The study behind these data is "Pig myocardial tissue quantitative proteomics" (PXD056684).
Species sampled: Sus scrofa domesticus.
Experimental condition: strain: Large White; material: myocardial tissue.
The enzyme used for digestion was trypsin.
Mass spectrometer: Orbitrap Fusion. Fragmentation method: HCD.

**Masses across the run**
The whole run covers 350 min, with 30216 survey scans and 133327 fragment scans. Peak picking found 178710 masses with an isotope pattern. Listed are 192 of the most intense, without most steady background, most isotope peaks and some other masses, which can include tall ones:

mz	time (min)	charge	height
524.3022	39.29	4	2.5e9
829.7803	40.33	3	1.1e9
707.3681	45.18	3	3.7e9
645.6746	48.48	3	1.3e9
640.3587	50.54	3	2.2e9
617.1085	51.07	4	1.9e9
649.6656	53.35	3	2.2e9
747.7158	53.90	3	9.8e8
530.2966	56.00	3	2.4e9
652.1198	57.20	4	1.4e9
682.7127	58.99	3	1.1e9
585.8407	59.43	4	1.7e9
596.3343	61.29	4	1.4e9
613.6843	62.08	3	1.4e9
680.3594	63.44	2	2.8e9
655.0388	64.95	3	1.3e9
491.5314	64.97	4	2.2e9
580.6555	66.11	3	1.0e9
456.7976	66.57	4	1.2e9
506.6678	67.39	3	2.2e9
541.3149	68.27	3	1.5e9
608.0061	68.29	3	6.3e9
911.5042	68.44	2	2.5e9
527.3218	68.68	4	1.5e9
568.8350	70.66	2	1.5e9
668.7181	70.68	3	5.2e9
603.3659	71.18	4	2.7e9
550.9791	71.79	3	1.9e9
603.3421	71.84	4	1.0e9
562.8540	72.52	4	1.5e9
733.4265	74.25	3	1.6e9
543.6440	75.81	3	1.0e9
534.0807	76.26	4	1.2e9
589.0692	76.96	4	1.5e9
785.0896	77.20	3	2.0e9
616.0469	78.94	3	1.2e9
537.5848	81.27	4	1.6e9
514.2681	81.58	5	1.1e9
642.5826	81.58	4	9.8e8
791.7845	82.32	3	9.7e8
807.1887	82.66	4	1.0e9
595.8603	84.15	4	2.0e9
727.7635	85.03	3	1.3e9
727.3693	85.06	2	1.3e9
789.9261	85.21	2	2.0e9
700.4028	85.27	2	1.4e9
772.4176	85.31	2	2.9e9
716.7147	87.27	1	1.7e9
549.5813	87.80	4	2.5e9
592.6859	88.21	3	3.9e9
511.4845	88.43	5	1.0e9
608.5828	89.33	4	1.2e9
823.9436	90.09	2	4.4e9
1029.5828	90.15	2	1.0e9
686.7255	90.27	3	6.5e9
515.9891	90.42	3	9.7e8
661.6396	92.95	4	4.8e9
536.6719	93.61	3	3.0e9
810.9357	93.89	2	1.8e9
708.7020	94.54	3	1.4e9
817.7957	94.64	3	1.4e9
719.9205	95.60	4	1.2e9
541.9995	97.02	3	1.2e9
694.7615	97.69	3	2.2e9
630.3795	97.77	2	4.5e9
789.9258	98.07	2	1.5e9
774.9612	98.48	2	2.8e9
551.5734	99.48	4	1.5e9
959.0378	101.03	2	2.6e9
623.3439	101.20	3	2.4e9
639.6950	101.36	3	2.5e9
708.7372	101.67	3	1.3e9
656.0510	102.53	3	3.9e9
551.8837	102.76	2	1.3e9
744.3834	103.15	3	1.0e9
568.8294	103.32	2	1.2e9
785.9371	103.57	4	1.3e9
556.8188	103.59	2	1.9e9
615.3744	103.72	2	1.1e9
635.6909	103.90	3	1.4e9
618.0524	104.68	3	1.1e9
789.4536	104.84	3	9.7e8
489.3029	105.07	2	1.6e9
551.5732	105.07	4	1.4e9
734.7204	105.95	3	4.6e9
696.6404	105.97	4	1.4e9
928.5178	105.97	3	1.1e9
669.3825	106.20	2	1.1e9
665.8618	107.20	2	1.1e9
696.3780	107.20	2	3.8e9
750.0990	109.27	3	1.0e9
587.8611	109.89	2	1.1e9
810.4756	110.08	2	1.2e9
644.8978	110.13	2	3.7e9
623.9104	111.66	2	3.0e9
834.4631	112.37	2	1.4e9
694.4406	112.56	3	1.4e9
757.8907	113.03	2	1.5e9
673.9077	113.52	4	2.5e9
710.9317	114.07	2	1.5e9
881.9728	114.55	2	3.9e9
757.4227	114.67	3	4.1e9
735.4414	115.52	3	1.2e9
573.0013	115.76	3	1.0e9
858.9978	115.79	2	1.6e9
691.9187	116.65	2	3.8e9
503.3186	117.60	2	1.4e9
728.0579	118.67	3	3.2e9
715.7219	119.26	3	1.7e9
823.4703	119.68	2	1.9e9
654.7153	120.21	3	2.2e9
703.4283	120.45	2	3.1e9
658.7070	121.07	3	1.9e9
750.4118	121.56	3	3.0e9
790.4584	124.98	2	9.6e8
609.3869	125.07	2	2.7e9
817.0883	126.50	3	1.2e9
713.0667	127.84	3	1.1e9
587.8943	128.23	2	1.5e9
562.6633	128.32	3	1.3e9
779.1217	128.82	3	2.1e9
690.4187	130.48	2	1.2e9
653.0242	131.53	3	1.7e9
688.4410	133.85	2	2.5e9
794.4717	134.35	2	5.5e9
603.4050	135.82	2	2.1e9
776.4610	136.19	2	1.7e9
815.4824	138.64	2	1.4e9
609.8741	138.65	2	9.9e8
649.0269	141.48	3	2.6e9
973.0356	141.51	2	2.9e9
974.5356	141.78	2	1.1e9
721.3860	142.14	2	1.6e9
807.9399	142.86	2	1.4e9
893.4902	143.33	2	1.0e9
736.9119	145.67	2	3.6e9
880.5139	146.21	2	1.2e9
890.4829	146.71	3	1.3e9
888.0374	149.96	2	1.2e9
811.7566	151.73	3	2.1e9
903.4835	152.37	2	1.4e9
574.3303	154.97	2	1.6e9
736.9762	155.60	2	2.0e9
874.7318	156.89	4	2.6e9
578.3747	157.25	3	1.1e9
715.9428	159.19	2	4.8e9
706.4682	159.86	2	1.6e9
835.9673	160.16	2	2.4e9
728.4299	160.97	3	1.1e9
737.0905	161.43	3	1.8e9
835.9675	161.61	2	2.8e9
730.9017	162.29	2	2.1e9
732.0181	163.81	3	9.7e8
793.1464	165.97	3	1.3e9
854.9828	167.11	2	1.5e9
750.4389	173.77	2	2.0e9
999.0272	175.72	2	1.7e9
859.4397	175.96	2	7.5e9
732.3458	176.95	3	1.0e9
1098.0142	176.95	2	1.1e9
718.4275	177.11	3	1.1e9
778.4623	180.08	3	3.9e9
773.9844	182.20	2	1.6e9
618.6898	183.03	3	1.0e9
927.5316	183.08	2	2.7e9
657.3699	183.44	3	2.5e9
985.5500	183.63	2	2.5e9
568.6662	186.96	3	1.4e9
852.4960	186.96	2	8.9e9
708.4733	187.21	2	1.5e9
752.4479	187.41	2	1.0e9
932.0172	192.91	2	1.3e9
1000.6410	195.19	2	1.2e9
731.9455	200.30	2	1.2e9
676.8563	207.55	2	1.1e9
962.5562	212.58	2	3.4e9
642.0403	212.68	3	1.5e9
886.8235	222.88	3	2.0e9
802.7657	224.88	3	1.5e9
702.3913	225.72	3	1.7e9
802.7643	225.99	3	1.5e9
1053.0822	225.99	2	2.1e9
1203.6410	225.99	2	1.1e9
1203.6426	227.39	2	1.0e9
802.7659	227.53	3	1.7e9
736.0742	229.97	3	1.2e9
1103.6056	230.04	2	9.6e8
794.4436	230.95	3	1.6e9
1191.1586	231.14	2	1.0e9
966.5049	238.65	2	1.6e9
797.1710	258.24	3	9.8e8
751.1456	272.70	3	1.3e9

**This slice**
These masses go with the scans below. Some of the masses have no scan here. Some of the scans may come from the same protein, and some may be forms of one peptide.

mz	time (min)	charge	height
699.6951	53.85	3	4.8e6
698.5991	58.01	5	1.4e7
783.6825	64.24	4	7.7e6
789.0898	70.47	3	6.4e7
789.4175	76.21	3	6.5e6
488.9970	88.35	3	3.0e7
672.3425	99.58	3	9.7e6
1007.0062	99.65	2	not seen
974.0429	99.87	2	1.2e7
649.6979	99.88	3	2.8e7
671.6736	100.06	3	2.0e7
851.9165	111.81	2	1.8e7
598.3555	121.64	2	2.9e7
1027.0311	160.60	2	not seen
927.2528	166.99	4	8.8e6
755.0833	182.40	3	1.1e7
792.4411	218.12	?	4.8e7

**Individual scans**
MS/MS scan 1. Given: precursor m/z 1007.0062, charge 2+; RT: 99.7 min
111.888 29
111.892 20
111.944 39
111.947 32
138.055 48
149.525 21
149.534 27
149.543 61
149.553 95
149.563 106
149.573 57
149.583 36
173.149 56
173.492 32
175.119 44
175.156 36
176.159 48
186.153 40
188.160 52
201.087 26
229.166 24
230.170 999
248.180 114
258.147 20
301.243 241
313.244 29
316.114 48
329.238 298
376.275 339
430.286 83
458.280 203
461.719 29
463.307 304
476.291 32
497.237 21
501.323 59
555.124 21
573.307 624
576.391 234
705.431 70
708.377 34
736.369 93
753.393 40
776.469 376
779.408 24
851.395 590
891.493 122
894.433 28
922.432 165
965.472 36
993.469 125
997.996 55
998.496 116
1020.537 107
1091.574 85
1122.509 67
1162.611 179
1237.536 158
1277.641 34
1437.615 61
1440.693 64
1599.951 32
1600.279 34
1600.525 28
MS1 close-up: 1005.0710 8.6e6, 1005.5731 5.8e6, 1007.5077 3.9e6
Best candidate: [TMT6plex]-VEDYDAAEDAELSK[TMT6plex]
Posterior probability: 99%
Assigned peaks: 201.087 (int. AE), 230.170 (tag ion), 301.243 (a1), 316.114 (int. AED), 329.238 (b1), 376.275 (y1), 430.286 (a2), 458.280 (b2), 463.307 (y2), 573.307 (b3), 576.391 (y3), 705.431 (y4), 708.377 (a4), 736.369 (b4), 776.469 (y5), 851.395 (b5), 891.493 (y6), 894.433 (a6), 922.432 (b6), 965.472 (a7), 993.469 (b7), 997.996 (parent-18^2+), 998.496 (parent-17^2+), 1020.537 (y7), 1091.574 (y8), 1122.509 (b8), 1162.611 (y9), 1237.536 (b9), 1277.641 (y10), 1437.615 (b11), 1440.693 (y11)

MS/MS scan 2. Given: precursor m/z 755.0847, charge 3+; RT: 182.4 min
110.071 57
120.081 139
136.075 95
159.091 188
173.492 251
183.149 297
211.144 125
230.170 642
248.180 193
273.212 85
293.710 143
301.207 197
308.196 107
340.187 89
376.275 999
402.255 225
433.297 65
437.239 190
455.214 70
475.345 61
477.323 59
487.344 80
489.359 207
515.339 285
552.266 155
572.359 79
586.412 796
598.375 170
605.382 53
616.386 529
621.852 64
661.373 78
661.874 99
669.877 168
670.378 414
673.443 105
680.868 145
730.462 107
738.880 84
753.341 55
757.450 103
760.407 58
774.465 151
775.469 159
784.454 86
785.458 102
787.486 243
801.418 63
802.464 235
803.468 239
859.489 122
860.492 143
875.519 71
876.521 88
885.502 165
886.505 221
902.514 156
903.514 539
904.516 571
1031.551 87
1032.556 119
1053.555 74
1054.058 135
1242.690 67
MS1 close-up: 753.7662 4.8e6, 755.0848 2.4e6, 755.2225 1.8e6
Best candidate: [TMT6plex]-LLMQGSFSVWTDHK[TMT6plex]R
Posterior probability: 45%
Other contenders: [TMT6plex]-M[Oxidation]QEIRYVERSYVSK[TMT6plex] via the M+1 peak (10%)
Different peptides fit this precursor.
Assigned peaks (first sequence): 110.071 (immonium H), 120.081 (immonium F), 159.091 (immonium W), 230.170 (tag ion), 784.454 (y4), 859.489 (b6), 885.502 (y5)

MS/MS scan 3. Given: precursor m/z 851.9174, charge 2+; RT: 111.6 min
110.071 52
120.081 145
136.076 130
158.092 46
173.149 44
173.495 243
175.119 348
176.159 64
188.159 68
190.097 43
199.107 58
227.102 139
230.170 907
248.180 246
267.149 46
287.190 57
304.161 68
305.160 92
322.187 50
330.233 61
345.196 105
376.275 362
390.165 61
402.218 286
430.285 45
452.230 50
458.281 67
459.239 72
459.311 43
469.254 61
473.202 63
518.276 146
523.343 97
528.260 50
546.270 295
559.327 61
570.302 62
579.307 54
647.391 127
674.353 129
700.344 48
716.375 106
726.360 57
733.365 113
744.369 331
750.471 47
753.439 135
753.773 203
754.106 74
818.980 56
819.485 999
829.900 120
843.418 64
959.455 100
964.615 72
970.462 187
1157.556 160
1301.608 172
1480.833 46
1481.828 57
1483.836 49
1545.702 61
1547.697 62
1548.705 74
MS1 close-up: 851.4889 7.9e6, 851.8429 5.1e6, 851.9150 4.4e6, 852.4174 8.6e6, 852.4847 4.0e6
Best candidate: [TMT6plex]-GDGSPTPEYTFFR
Posterior probability: 99%
Assigned peaks: 120.081 (immonium F), 136.076 (immonium Y), 158.092 (y1-17), 175.119 (y1), 230.170 (tag ion), 287.190 (b1), 305.160 (y2-17), 322.187 (y2), 390.165 (int. PEY), 402.218 (b2), 452.230 (y3-17), 459.239 (b3), 469.254 (y3), 518.276 (a4), 528.260 (b4-18), 546.270 (b4), 570.302 (y4), 716.375 (a6), 726.360 (b6-18), 733.365 (y5), 744.369 (b6), 959.455 (y7), 970.462 (b8), 1157.556 (y9), 1301.608 (y11)

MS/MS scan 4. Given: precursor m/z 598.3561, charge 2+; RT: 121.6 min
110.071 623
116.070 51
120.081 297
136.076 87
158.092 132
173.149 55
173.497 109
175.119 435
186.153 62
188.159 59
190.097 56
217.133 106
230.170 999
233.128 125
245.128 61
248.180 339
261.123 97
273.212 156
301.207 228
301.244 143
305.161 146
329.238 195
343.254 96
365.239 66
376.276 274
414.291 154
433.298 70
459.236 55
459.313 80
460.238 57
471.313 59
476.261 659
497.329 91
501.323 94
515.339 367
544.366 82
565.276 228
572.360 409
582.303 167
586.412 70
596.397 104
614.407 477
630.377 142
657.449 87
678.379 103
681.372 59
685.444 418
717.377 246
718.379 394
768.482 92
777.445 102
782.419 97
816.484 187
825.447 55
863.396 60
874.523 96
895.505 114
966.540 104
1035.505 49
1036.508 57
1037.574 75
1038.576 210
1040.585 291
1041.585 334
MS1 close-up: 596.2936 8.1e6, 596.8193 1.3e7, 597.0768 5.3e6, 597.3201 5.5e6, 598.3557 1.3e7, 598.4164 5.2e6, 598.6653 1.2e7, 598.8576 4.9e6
Best candidate: [TMT6plex]-ALTVPYFR
Posterior probability: 99%
Assigned peaks: 120.081 (immonium F), 136.076 (immonium Y), 158.092 (y1-17), 175.119 (y1), 230.170 (tag ion), 273.212 (a1), 301.207 (b1), 305.161 (y2-17), 414.291 (b2), 497.329 (b3-18), 515.339 (b3), 565.276 (y4-17), 582.303 (y4), 586.412 (a4), 596.397 (b4-18), 614.407 (b4), 681.372 (y5), 782.419 (y6), 874.523 (b6), 895.505 (y7)

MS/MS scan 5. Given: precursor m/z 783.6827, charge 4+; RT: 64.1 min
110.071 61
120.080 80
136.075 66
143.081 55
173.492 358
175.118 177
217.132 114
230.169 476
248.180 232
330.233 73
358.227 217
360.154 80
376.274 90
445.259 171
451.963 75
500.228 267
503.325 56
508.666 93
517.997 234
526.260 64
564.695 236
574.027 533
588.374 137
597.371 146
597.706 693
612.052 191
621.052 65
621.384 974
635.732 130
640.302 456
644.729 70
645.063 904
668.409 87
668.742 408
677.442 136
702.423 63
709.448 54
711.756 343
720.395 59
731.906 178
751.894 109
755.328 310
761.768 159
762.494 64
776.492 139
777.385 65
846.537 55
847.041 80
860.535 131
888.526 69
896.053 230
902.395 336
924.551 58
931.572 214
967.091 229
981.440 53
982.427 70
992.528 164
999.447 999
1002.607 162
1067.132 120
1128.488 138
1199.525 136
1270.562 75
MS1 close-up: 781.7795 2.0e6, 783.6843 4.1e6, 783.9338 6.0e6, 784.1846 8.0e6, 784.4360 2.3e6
Best candidate: [TMT6plex]-QSPPK[TMT6plex]K[TMT6plex]PTPAAAAAEPFDNSTYR
Posterior probability: 99%
Assigned peaks: 120.080 (immonium F), 136.075 (immonium Y), 143.081 (int. AA), 175.118 (y1), 230.169 (tag ion), 330.233 (a1), 358.227 (b1), 360.154 (int. PFD), 445.259 (b2), 451.963 (b6^3+), 500.228 (y8^2+), 517.997 (b8^3+), 526.260 (y4), 574.027 (b10^3+), 597.706 (b11^3+), 621.384 (b12^3+), 640.302 (y5), 645.063 (b13^3+), 668.742 (b14^3+), 677.442 (b6^2+), 711.756 (b15^3+), 755.328 (y6), 776.492 (b8^2+), 860.535 (b10^2+), 896.053 (b11^2+), 902.395 (y7), 931.572 (b12^2+), 967.091 (b13^2+), 981.440 (y8-18), 982.427 (y8-17), 999.447 (y8), 1002.607 (b14^2+), 1067.132 (b15^2+), 1128.488 (y9), 1199.525 (y10), 1270.562 (y11)

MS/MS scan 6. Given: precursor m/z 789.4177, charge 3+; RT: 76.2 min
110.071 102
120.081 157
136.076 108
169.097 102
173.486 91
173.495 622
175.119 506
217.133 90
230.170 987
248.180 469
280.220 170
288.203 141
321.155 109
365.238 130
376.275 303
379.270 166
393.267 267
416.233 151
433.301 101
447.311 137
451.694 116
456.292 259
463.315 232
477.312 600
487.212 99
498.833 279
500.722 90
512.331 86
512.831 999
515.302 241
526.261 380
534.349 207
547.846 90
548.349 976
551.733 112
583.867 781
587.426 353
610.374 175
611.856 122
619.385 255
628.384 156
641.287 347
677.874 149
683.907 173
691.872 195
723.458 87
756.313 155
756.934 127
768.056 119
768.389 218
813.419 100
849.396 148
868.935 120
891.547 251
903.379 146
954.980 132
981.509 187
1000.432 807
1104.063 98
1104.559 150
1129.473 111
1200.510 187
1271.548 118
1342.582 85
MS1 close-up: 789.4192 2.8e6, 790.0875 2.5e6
Best candidate: [TMT6plex]-K[TMT6plex]PTPAAAAAEPFDN[Deamidated]STYR
Posterior probability: 99%
Assigned peaks: 120.081 (immonium F), 136.076 (immonium Y), 169.097 (int. PA), 175.119 (y1), 230.170 (tag ion), 321.155 (y2-17), 393.267 (b3^2+), 477.312 (b5^2+), 500.722 (y8^2+), 512.831 (b6^2+), 526.261 (y4), 548.349 (b7^2+), 583.867 (b8^2+), 587.426 (b1), 610.374 (b9-18^2+), 619.385 (b9^2+), 641.287 (y5), 683.907 (b10^2+), 756.313 (y6), 903.379 (y7), 1000.432 (y8), 1129.473 (y9), 1200.510 (y10), 1271.548 (y11), 1342.582 (y12)

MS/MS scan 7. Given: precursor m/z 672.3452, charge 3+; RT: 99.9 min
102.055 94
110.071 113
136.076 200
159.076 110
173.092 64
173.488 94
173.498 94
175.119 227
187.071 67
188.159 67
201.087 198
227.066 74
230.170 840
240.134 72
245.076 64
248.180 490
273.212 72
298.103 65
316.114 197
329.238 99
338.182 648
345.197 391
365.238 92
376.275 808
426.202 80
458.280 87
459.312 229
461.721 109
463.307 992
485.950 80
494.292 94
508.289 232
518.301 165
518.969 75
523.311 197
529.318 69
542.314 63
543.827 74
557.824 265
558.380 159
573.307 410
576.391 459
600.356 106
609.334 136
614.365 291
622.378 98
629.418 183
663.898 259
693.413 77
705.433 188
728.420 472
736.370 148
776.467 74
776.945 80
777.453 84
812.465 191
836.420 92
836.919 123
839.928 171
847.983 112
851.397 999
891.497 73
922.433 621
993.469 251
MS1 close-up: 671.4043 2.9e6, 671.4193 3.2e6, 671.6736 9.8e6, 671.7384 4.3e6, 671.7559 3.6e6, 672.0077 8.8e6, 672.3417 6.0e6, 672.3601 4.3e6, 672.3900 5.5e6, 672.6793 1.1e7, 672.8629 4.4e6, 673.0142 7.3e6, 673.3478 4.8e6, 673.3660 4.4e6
Best candidate: [TMT6plex]-VEDYDAAEDAELSK[TMT6plex] via the M+2 peak
Posterior probability: 99%
Assigned peaks: 102.055 (immonium E), 136.076 (immonium Y), 159.076 (int. DA-28), 173.092 (int. AE-28), 187.071 (int. DA), 201.087 (int. AE), 227.066 (int. ED-18), 230.170 (tag ion), 245.076 (int. ED), 298.103 (int. AED-18), 316.114 (int. AED), 329.238 (b1), 376.275 (y1), 458.280 (b2), 463.307 (y2), 558.380 (y3-18), 573.307 (b3), 576.391 (y3), 705.433 (y4), 736.370 (b4), 776.467 (y5), 851.397 (b5), 891.497 (y6), 922.433 (b6), 993.469 (b7)

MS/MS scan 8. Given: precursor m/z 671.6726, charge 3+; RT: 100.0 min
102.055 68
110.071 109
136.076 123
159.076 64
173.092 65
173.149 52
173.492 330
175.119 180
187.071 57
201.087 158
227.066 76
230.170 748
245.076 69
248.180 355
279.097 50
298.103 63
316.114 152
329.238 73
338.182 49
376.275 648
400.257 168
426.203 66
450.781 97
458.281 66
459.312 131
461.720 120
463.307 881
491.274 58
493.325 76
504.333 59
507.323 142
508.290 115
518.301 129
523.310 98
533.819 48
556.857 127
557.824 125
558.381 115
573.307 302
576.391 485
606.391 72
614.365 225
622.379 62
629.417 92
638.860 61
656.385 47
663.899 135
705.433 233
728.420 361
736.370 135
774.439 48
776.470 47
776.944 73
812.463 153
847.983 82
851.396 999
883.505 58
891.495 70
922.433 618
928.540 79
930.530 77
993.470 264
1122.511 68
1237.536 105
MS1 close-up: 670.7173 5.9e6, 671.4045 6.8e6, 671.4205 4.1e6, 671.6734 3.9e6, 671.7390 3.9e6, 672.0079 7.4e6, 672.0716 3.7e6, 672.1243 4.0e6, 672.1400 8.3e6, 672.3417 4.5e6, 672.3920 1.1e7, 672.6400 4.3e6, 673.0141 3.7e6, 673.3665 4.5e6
The same neutral mass as scan 1, at another charge and at about the same time. Recurring here: scan 1's b8, b9, y1, y2, y3, y4, y5 and y6.
Best candidate: [TMT6plex]-VEDYDAAEDAELSK[TMT6plex]
Posterior probability: 99%
Assigned peaks: 102.055 (immonium E), 136.076 (immonium Y), 159.076 (int. DA-28), 173.092 (int. AE-28), 187.071 (int. DA), 201.087 (int. AE), 227.066 (int. ED-18), 230.170 (tag ion), 245.076 (int. ED), 279.097 (int. DY), 298.103 (int. AED-18), 316.114 (int. AED), 329.238 (b1), 376.275 (y1), 458.281 (b2), 463.307 (y2), 558.381 (y3-18), 573.307 (b3), 576.391 (y3), 705.433 (y4), 736.370 (b4), 776.470 (y5), 851.396 (b5), 891.495 (y6), 922.433 (b6), 993.470 (b7), 1122.511 (b8), 1237.536 (b9)

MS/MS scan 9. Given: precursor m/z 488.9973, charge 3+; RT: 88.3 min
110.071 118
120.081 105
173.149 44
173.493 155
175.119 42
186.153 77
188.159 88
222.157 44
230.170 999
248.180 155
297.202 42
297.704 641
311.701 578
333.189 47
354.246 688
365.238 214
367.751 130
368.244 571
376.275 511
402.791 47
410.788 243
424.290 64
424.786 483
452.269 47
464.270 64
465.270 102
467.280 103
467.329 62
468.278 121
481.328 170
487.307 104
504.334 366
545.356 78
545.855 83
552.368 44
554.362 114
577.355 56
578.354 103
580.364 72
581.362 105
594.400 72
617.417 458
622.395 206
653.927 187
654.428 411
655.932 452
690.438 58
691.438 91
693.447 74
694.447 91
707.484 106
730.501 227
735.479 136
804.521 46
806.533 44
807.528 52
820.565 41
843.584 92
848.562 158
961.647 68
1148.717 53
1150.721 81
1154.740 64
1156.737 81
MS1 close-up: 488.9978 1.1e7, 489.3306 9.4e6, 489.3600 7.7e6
Best candidate: [TMT6plex]-RHVLLLAGK[TMT6plex]
Posterior probability: 98%
Assigned peaks: 110.071 (immonium H), 230.170 (tag ion), 311.701 (b3^2+), 368.244 (b4^2+), 376.275 (y1), 424.786 (b5^2+), 481.328 (b6^2+), 487.307 (y3-17), 504.334 (y3), 545.356 (b8^2+), 545.855 (b8^2+ isotope), 594.400 (a3), 617.417 (y4), 622.395 (b3), 707.484 (a4), 730.501 (y5), 735.479 (b4), 820.565 (a5), 843.584 (y6), 848.562 (b5), 961.647 (b6)

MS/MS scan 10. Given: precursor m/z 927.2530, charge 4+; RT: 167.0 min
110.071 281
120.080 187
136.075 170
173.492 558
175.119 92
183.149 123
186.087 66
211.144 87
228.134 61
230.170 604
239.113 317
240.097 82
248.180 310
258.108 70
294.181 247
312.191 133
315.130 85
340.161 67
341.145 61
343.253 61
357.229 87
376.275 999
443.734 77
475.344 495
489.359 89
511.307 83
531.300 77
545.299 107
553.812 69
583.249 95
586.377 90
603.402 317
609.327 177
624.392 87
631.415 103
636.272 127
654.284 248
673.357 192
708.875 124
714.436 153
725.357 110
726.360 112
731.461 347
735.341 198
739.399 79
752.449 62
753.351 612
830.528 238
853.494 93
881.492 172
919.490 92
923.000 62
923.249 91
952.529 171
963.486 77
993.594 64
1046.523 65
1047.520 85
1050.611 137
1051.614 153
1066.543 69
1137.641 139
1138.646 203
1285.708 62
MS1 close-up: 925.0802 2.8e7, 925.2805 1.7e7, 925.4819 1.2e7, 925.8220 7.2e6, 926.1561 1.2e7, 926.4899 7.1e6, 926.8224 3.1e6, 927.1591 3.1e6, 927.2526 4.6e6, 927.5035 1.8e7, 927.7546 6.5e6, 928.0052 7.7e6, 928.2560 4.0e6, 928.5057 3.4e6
Best candidate: unidentified

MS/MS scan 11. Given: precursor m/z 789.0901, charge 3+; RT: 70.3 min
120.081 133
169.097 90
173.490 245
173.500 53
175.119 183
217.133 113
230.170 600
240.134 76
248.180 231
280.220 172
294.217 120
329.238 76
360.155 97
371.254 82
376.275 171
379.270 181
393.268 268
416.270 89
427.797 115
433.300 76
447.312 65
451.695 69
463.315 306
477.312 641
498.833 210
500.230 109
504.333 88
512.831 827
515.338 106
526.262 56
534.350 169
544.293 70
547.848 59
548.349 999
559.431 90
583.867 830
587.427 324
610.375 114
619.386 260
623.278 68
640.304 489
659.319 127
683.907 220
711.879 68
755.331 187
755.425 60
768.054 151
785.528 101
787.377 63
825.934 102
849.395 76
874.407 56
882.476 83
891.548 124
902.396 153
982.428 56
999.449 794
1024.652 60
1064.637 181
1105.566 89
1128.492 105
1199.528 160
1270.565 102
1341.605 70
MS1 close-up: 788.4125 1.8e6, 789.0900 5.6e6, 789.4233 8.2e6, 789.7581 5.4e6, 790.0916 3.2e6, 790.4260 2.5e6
Relative to scan 6, this peptide measures about 0.98 Da lighter. Shared peaks include scan 6's b5^2+, b6^2+, b7^2+, b8^2+, b9^2+, b10^2+, y1 and y4. Moved by the same mass, divided by the ion's charge: that scan's y5 to 640.304, y6 to 755.331, y7 to 902.396, y8 to 999.449, y8^2+ to 500.230.
Best candidate: [TMT6plex]-K[TMT6plex]PTPAAAAAEPFDNSTYR
Posterior probability: 99%
Assigned peaks: 120.081 (immonium F), 169.097 (int. PA), 175.119 (y1), 230.170 (tag ion), 240.134 (int. PAA), 294.217 (b1^2+), 360.155 (int. PFD), 393.268 (b3^2+), 477.312 (b5^2+), 500.230 (y8^2+), 512.831 (b6^2+), 526.262 (y4), 548.349 (b7^2+), 559.431 (a1), 583.867 (b8^2+), 587.427 (b1), 610.375 (b9-18^2+), 619.386 (b9^2+), 623.278 (y5-17), 640.304 (y5), 683.907 (b10^2+), 755.331 (y6), 785.528 (b3), 902.396 (y7), 982.428 (y8-17), 999.449 (y8), 1024.652 (b6), 1128.492 (y9), 1199.528 (y10), 1270.565 (y11), 1341.605 (y12)

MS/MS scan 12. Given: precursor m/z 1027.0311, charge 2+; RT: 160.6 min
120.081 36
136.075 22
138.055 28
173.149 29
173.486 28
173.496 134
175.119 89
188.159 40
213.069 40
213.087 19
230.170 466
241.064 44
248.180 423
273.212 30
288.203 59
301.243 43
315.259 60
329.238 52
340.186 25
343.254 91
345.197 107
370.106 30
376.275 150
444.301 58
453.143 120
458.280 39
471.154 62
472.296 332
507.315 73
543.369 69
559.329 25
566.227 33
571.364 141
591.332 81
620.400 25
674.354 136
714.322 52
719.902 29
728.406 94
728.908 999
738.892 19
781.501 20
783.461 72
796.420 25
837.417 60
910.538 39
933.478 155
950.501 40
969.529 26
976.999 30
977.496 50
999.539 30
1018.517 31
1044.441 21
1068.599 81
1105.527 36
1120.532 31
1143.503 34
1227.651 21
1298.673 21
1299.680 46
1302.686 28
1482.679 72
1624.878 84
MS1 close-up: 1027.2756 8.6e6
Best candidate: [TMT6plex]-LEVPLEVNSEGYMTSR
Posterior probability: 99%
Assigned peaks: 136.075 (immonium Y), 175.119 (y1), 230.170 (tag ion), 315.259 (a1), 340.186 (int. PLE), 343.254 (b1), 444.301 (a2), 472.296 (b2), 543.369 (a3), 571.364 (b3), 714.322 (y6), 781.501 (b5), 910.538 (b6), 1018.517 (parent-17^2+), 1044.441 (y9), 1143.503 (y10), 1482.679 (y13)

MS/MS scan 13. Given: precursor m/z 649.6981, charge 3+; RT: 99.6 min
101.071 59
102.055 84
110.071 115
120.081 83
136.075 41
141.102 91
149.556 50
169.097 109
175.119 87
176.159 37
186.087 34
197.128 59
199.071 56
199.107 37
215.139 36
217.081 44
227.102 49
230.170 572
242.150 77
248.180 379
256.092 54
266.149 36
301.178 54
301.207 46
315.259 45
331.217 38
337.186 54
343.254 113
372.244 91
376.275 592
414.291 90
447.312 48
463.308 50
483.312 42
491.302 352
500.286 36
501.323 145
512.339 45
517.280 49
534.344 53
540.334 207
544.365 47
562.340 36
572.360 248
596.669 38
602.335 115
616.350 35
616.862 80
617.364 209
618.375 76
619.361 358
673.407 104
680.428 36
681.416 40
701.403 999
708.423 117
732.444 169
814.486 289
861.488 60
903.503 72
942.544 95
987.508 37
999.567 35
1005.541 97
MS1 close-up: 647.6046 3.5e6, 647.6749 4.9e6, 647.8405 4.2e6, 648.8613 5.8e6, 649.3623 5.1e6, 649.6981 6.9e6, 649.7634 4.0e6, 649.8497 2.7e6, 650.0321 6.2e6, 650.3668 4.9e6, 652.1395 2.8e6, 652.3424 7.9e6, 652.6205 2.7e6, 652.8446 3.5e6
Best candidate: [TMT6plex]-LASAELQGSELQDK[TMT6plex]
Posterior probability: 99%
Assigned peaks: 101.071 (immonium Q), 102.055 (immonium E), 186.087 (int. QG), 199.071 (int. SE-18), 217.081 (int. SE), 230.170 (tag ion), 242.150 (int. LQ), 301.178 (y3-18^2+), 315.259 (a1), 343.254 (b1), 376.275 (y1), 414.291 (b2), 483.312 (b3-18), 491.302 (y2), 501.323 (b3), 544.365 (a4), 572.360 (b4), 602.335 (y3-17), 619.361 (y3), 673.407 (a5), 701.403 (b5), 732.444 (y4), 814.486 (b6), 861.488 (y5), 942.544 (b7), 999.567 (b8), 1005.541 (y7)

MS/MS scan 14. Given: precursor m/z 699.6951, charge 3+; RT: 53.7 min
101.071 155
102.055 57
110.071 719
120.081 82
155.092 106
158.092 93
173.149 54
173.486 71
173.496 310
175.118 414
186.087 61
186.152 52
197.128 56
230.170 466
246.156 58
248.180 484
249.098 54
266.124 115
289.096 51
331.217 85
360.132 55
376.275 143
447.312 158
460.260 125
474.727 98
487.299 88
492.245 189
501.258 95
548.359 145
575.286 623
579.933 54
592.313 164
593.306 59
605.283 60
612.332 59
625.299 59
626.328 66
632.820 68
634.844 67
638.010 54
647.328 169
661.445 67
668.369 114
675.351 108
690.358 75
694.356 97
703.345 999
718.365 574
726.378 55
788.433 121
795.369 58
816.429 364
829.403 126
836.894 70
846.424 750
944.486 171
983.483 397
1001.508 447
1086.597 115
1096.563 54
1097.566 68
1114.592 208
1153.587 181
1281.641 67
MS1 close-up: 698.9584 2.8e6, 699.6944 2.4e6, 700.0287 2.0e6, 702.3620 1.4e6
Best candidate: [TMT6plex]-TEDQIQGLHQAC[Carbamidomethyl]QLAR
Posterior probability: 99%
Assigned peaks: 101.071 (immonium Q), 102.055 (immonium E), 110.071 (immonium H), 158.092 (y1-17), 175.118 (y1), 186.087 (int. QG), 230.170 (tag ion), 246.156 (y2), 266.124 (int. HQ), 289.096 (int. C[Carbamidomethyl]Q), 331.217 (b1), 360.132 (int. QAC[Carbamidomethyl]), 460.260 (b2), 487.299 (y4), 492.245 (y8^2+), 575.286 (b3), 626.328 (b9^2+), 632.820 (y11-17^2+), 647.328 (y5), 675.351 (a4), 690.358 (b10^2+), 703.345 (b4), 718.365 (y6), 788.433 (a5), 816.429 (b5), 829.403 (y7-17), 846.424 (y7), 944.486 (b6), 983.483 (y8), 1001.508 (b7), 1086.597 (a8), 1096.563 (y9), 1097.566 (b8-17), 1114.592 (b8), 1153.587 (y10), 1281.641 (y11)

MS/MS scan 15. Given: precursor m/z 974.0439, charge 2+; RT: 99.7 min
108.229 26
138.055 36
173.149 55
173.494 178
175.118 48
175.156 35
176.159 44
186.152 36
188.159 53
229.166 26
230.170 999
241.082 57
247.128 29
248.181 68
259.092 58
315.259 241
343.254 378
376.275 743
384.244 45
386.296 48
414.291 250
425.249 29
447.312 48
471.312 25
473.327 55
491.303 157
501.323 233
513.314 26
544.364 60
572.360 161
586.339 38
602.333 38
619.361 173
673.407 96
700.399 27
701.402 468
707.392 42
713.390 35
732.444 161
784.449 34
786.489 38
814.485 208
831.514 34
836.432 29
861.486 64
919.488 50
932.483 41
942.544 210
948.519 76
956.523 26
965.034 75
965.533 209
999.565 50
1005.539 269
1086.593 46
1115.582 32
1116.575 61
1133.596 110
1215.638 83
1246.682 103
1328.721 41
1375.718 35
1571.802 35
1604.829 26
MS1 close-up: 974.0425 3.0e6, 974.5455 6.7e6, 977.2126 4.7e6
The same neutral mass as scan 13, in a different charge state and at about the same time. The peaks in common include that scan's b7, b8, y1, y2, y3, y4, y5 and y7.
Best candidate: [TMT6plex]-LASAELQGSELQDK[TMT6plex]
Posterior probability: 99%
Assigned peaks: 230.170 (tag ion), 315.259 (a1), 343.254 (b1), 376.275 (y1), 386.296 (a2), 414.291 (b2), 473.327 (a3), 491.303 (y2), 501.323 (b3), 544.364 (a4), 572.360 (b4), 602.333 (y3-17), 619.361 (y3), 673.407 (a5), 701.402 (b5), 732.444 (y4), 786.489 (a6), 814.485 (b6), 861.486 (y5), 942.544 (b7), 948.519 (y6), 965.034 (parent-18^2+), 965.533 (parent-17^2+), 999.565 (b8), 1005.539 (y7), 1086.593 (b9), 1115.582 (y8-18), 1116.575 (y8-17), 1133.596 (y8), 1215.638 (b10), 1246.682 (y9), 1328.721 (b11), 1375.718 (y10), 1571.802 (b13), 1604.829 (y13)

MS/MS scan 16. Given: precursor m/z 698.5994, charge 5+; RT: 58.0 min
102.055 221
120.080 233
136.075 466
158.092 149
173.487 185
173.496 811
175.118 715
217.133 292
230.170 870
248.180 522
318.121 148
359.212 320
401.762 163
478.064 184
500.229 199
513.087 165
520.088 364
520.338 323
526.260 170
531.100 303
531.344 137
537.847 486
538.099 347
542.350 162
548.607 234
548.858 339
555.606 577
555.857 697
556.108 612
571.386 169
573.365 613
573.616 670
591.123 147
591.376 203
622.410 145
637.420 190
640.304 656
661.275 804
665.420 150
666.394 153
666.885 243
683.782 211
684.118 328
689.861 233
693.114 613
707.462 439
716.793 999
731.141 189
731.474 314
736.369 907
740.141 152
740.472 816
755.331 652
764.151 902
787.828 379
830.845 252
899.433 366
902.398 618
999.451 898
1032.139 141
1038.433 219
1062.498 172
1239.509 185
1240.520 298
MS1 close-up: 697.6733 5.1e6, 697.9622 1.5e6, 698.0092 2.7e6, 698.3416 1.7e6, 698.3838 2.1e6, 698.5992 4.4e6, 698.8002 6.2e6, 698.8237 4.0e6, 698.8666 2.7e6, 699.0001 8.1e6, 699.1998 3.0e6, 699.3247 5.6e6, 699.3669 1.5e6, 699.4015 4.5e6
Relative to scan 5, the neutral mass is about 357.26 Da heavier. Recurring here: that scan's y1, y4, y5, y6, y7, y8 and y8^2+. Shifted by that mass, divided by the ion's charge: that scan's b10^3+ to 693.114 (b11^3+ here), b11^3+ to 716.793 (b12^3+ here), b12^3+ to 740.472 (b13^3+ here), b13^3+ to 764.151 (b14^3+ here), b14^3+ to 787.828 (b15^3+ here).
Best candidate: [TMT6plex]-K[TMT6plex]QSPPK[TMT6plex]K[TMT6plex]PTPAAAAAEPFDNSTYR
Posterior probability: 98%
Assigned peaks: 102.055 (immonium E), 120.080 (immonium F), 136.075 (immonium Y), 158.092 (y1-17), 175.118 (y1), 230.170 (tag ion), 401.762 (b3^2+), 500.229 (y8^2+), 526.260 (y4), 640.304 (y5), 693.114 (b11^3+), 716.793 (b12^3+), 740.472 (b13^3+), 755.331 (y6), 764.151 (b14^3+), 787.828 (b15^3+), 830.845 (b16^3+), 902.398 (y7), 999.451 (y8)

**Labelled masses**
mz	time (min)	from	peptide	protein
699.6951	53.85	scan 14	[TMT6plex]-TEDQIQGLHQAC[Carbamidomethyl]QLAR	METAP1D
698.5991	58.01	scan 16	[TMT6plex]-K[TMT6plex]QSPPK[TMT6plex]K[TMT6plex]PTPAAAAAEPFDNSTYR	NADH dehydrogenase [ubiquinone] flavoprotein 3, mitochondrial (A0A480TFA5)
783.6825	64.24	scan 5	[TMT6plex]-QSPPK[TMT6plex]K[TMT6plex]PTPAAAAAEPFDNSTYR	NADH dehydrogenase [ubiquinone] flavoprotein 3, mitochondrial (A0A480TFA5)
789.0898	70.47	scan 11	[TMT6plex]-K[TMT6plex]PTPAAAAAEPFDNSTYR	NADH dehydrogenase [ubiquinone] flavoprotein 3, mitochondrial (A0A480TFA5)
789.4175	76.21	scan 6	[TMT6plex]-K[TMT6plex]PTPAAAAAEPFDN[Deamidated]STYR	NADH dehydrogenase [ubiquinone] flavoprotein 3, mitochondrial (A0A480TFA5)
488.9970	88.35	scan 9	[TMT6plex]-RHVLLLAGK[TMT6plex]	METAP1D
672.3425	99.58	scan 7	[TMT6plex]-VEDYDAAEDAELSK[TMT6plex] via the M+2 peak	BCAM
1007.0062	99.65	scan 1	[TMT6plex]-VEDYDAAEDAELSK[TMT6plex]	BCAM
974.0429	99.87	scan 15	[TMT6plex]-LASAELQGSELQDK[TMT6plex]	BCAM
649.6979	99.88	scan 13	[TMT6plex]-LASAELQGSELQDK[TMT6plex]	BCAM
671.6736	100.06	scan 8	[TMT6plex]-VEDYDAAEDAELSK[TMT6plex]	BCAM
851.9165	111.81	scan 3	[TMT6plex]-GDGSPTPEYTFFR	BCAM
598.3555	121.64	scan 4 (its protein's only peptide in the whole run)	[TMT6plex]-ALTVPYFR	Serpin domain-containing protein (A0A8D0NIS5) (rests on one peptide)
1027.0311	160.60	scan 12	[TMT6plex]-LEVPLEVNSEGYMTSR	BCAM
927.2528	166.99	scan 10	unknown	-
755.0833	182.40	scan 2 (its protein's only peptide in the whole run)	[TMT6plex]-LLMQGSFSVWTDHK[TMT6plex]R (only a guess)	ATP11A, if the peptide is right (rests on one peptide)
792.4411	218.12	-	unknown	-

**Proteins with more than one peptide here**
- Scans 1, 3, 7, 8, 12, 13 and 15: 4 peptides of Basal cell adhesion molecule (BCAM, I3L9I6). These scans cover residues 80-93, 194-209, 295-307 and 341-354 of its 773 residues.
- Scans 5, 6, 11 and 16: 3 peptides of NADH dehydrogenase [ubiquinone] flavoprotein 3, mitochondrial (A0A480TFA5). These scans cover residues 76-99 of its 135 residues.
- Scans 9 and 14: 2 peptides of Methionine aminopeptidase (METAP1D, A0A8D1EKD3). These scans cover residues 139-162 of its 384 residues.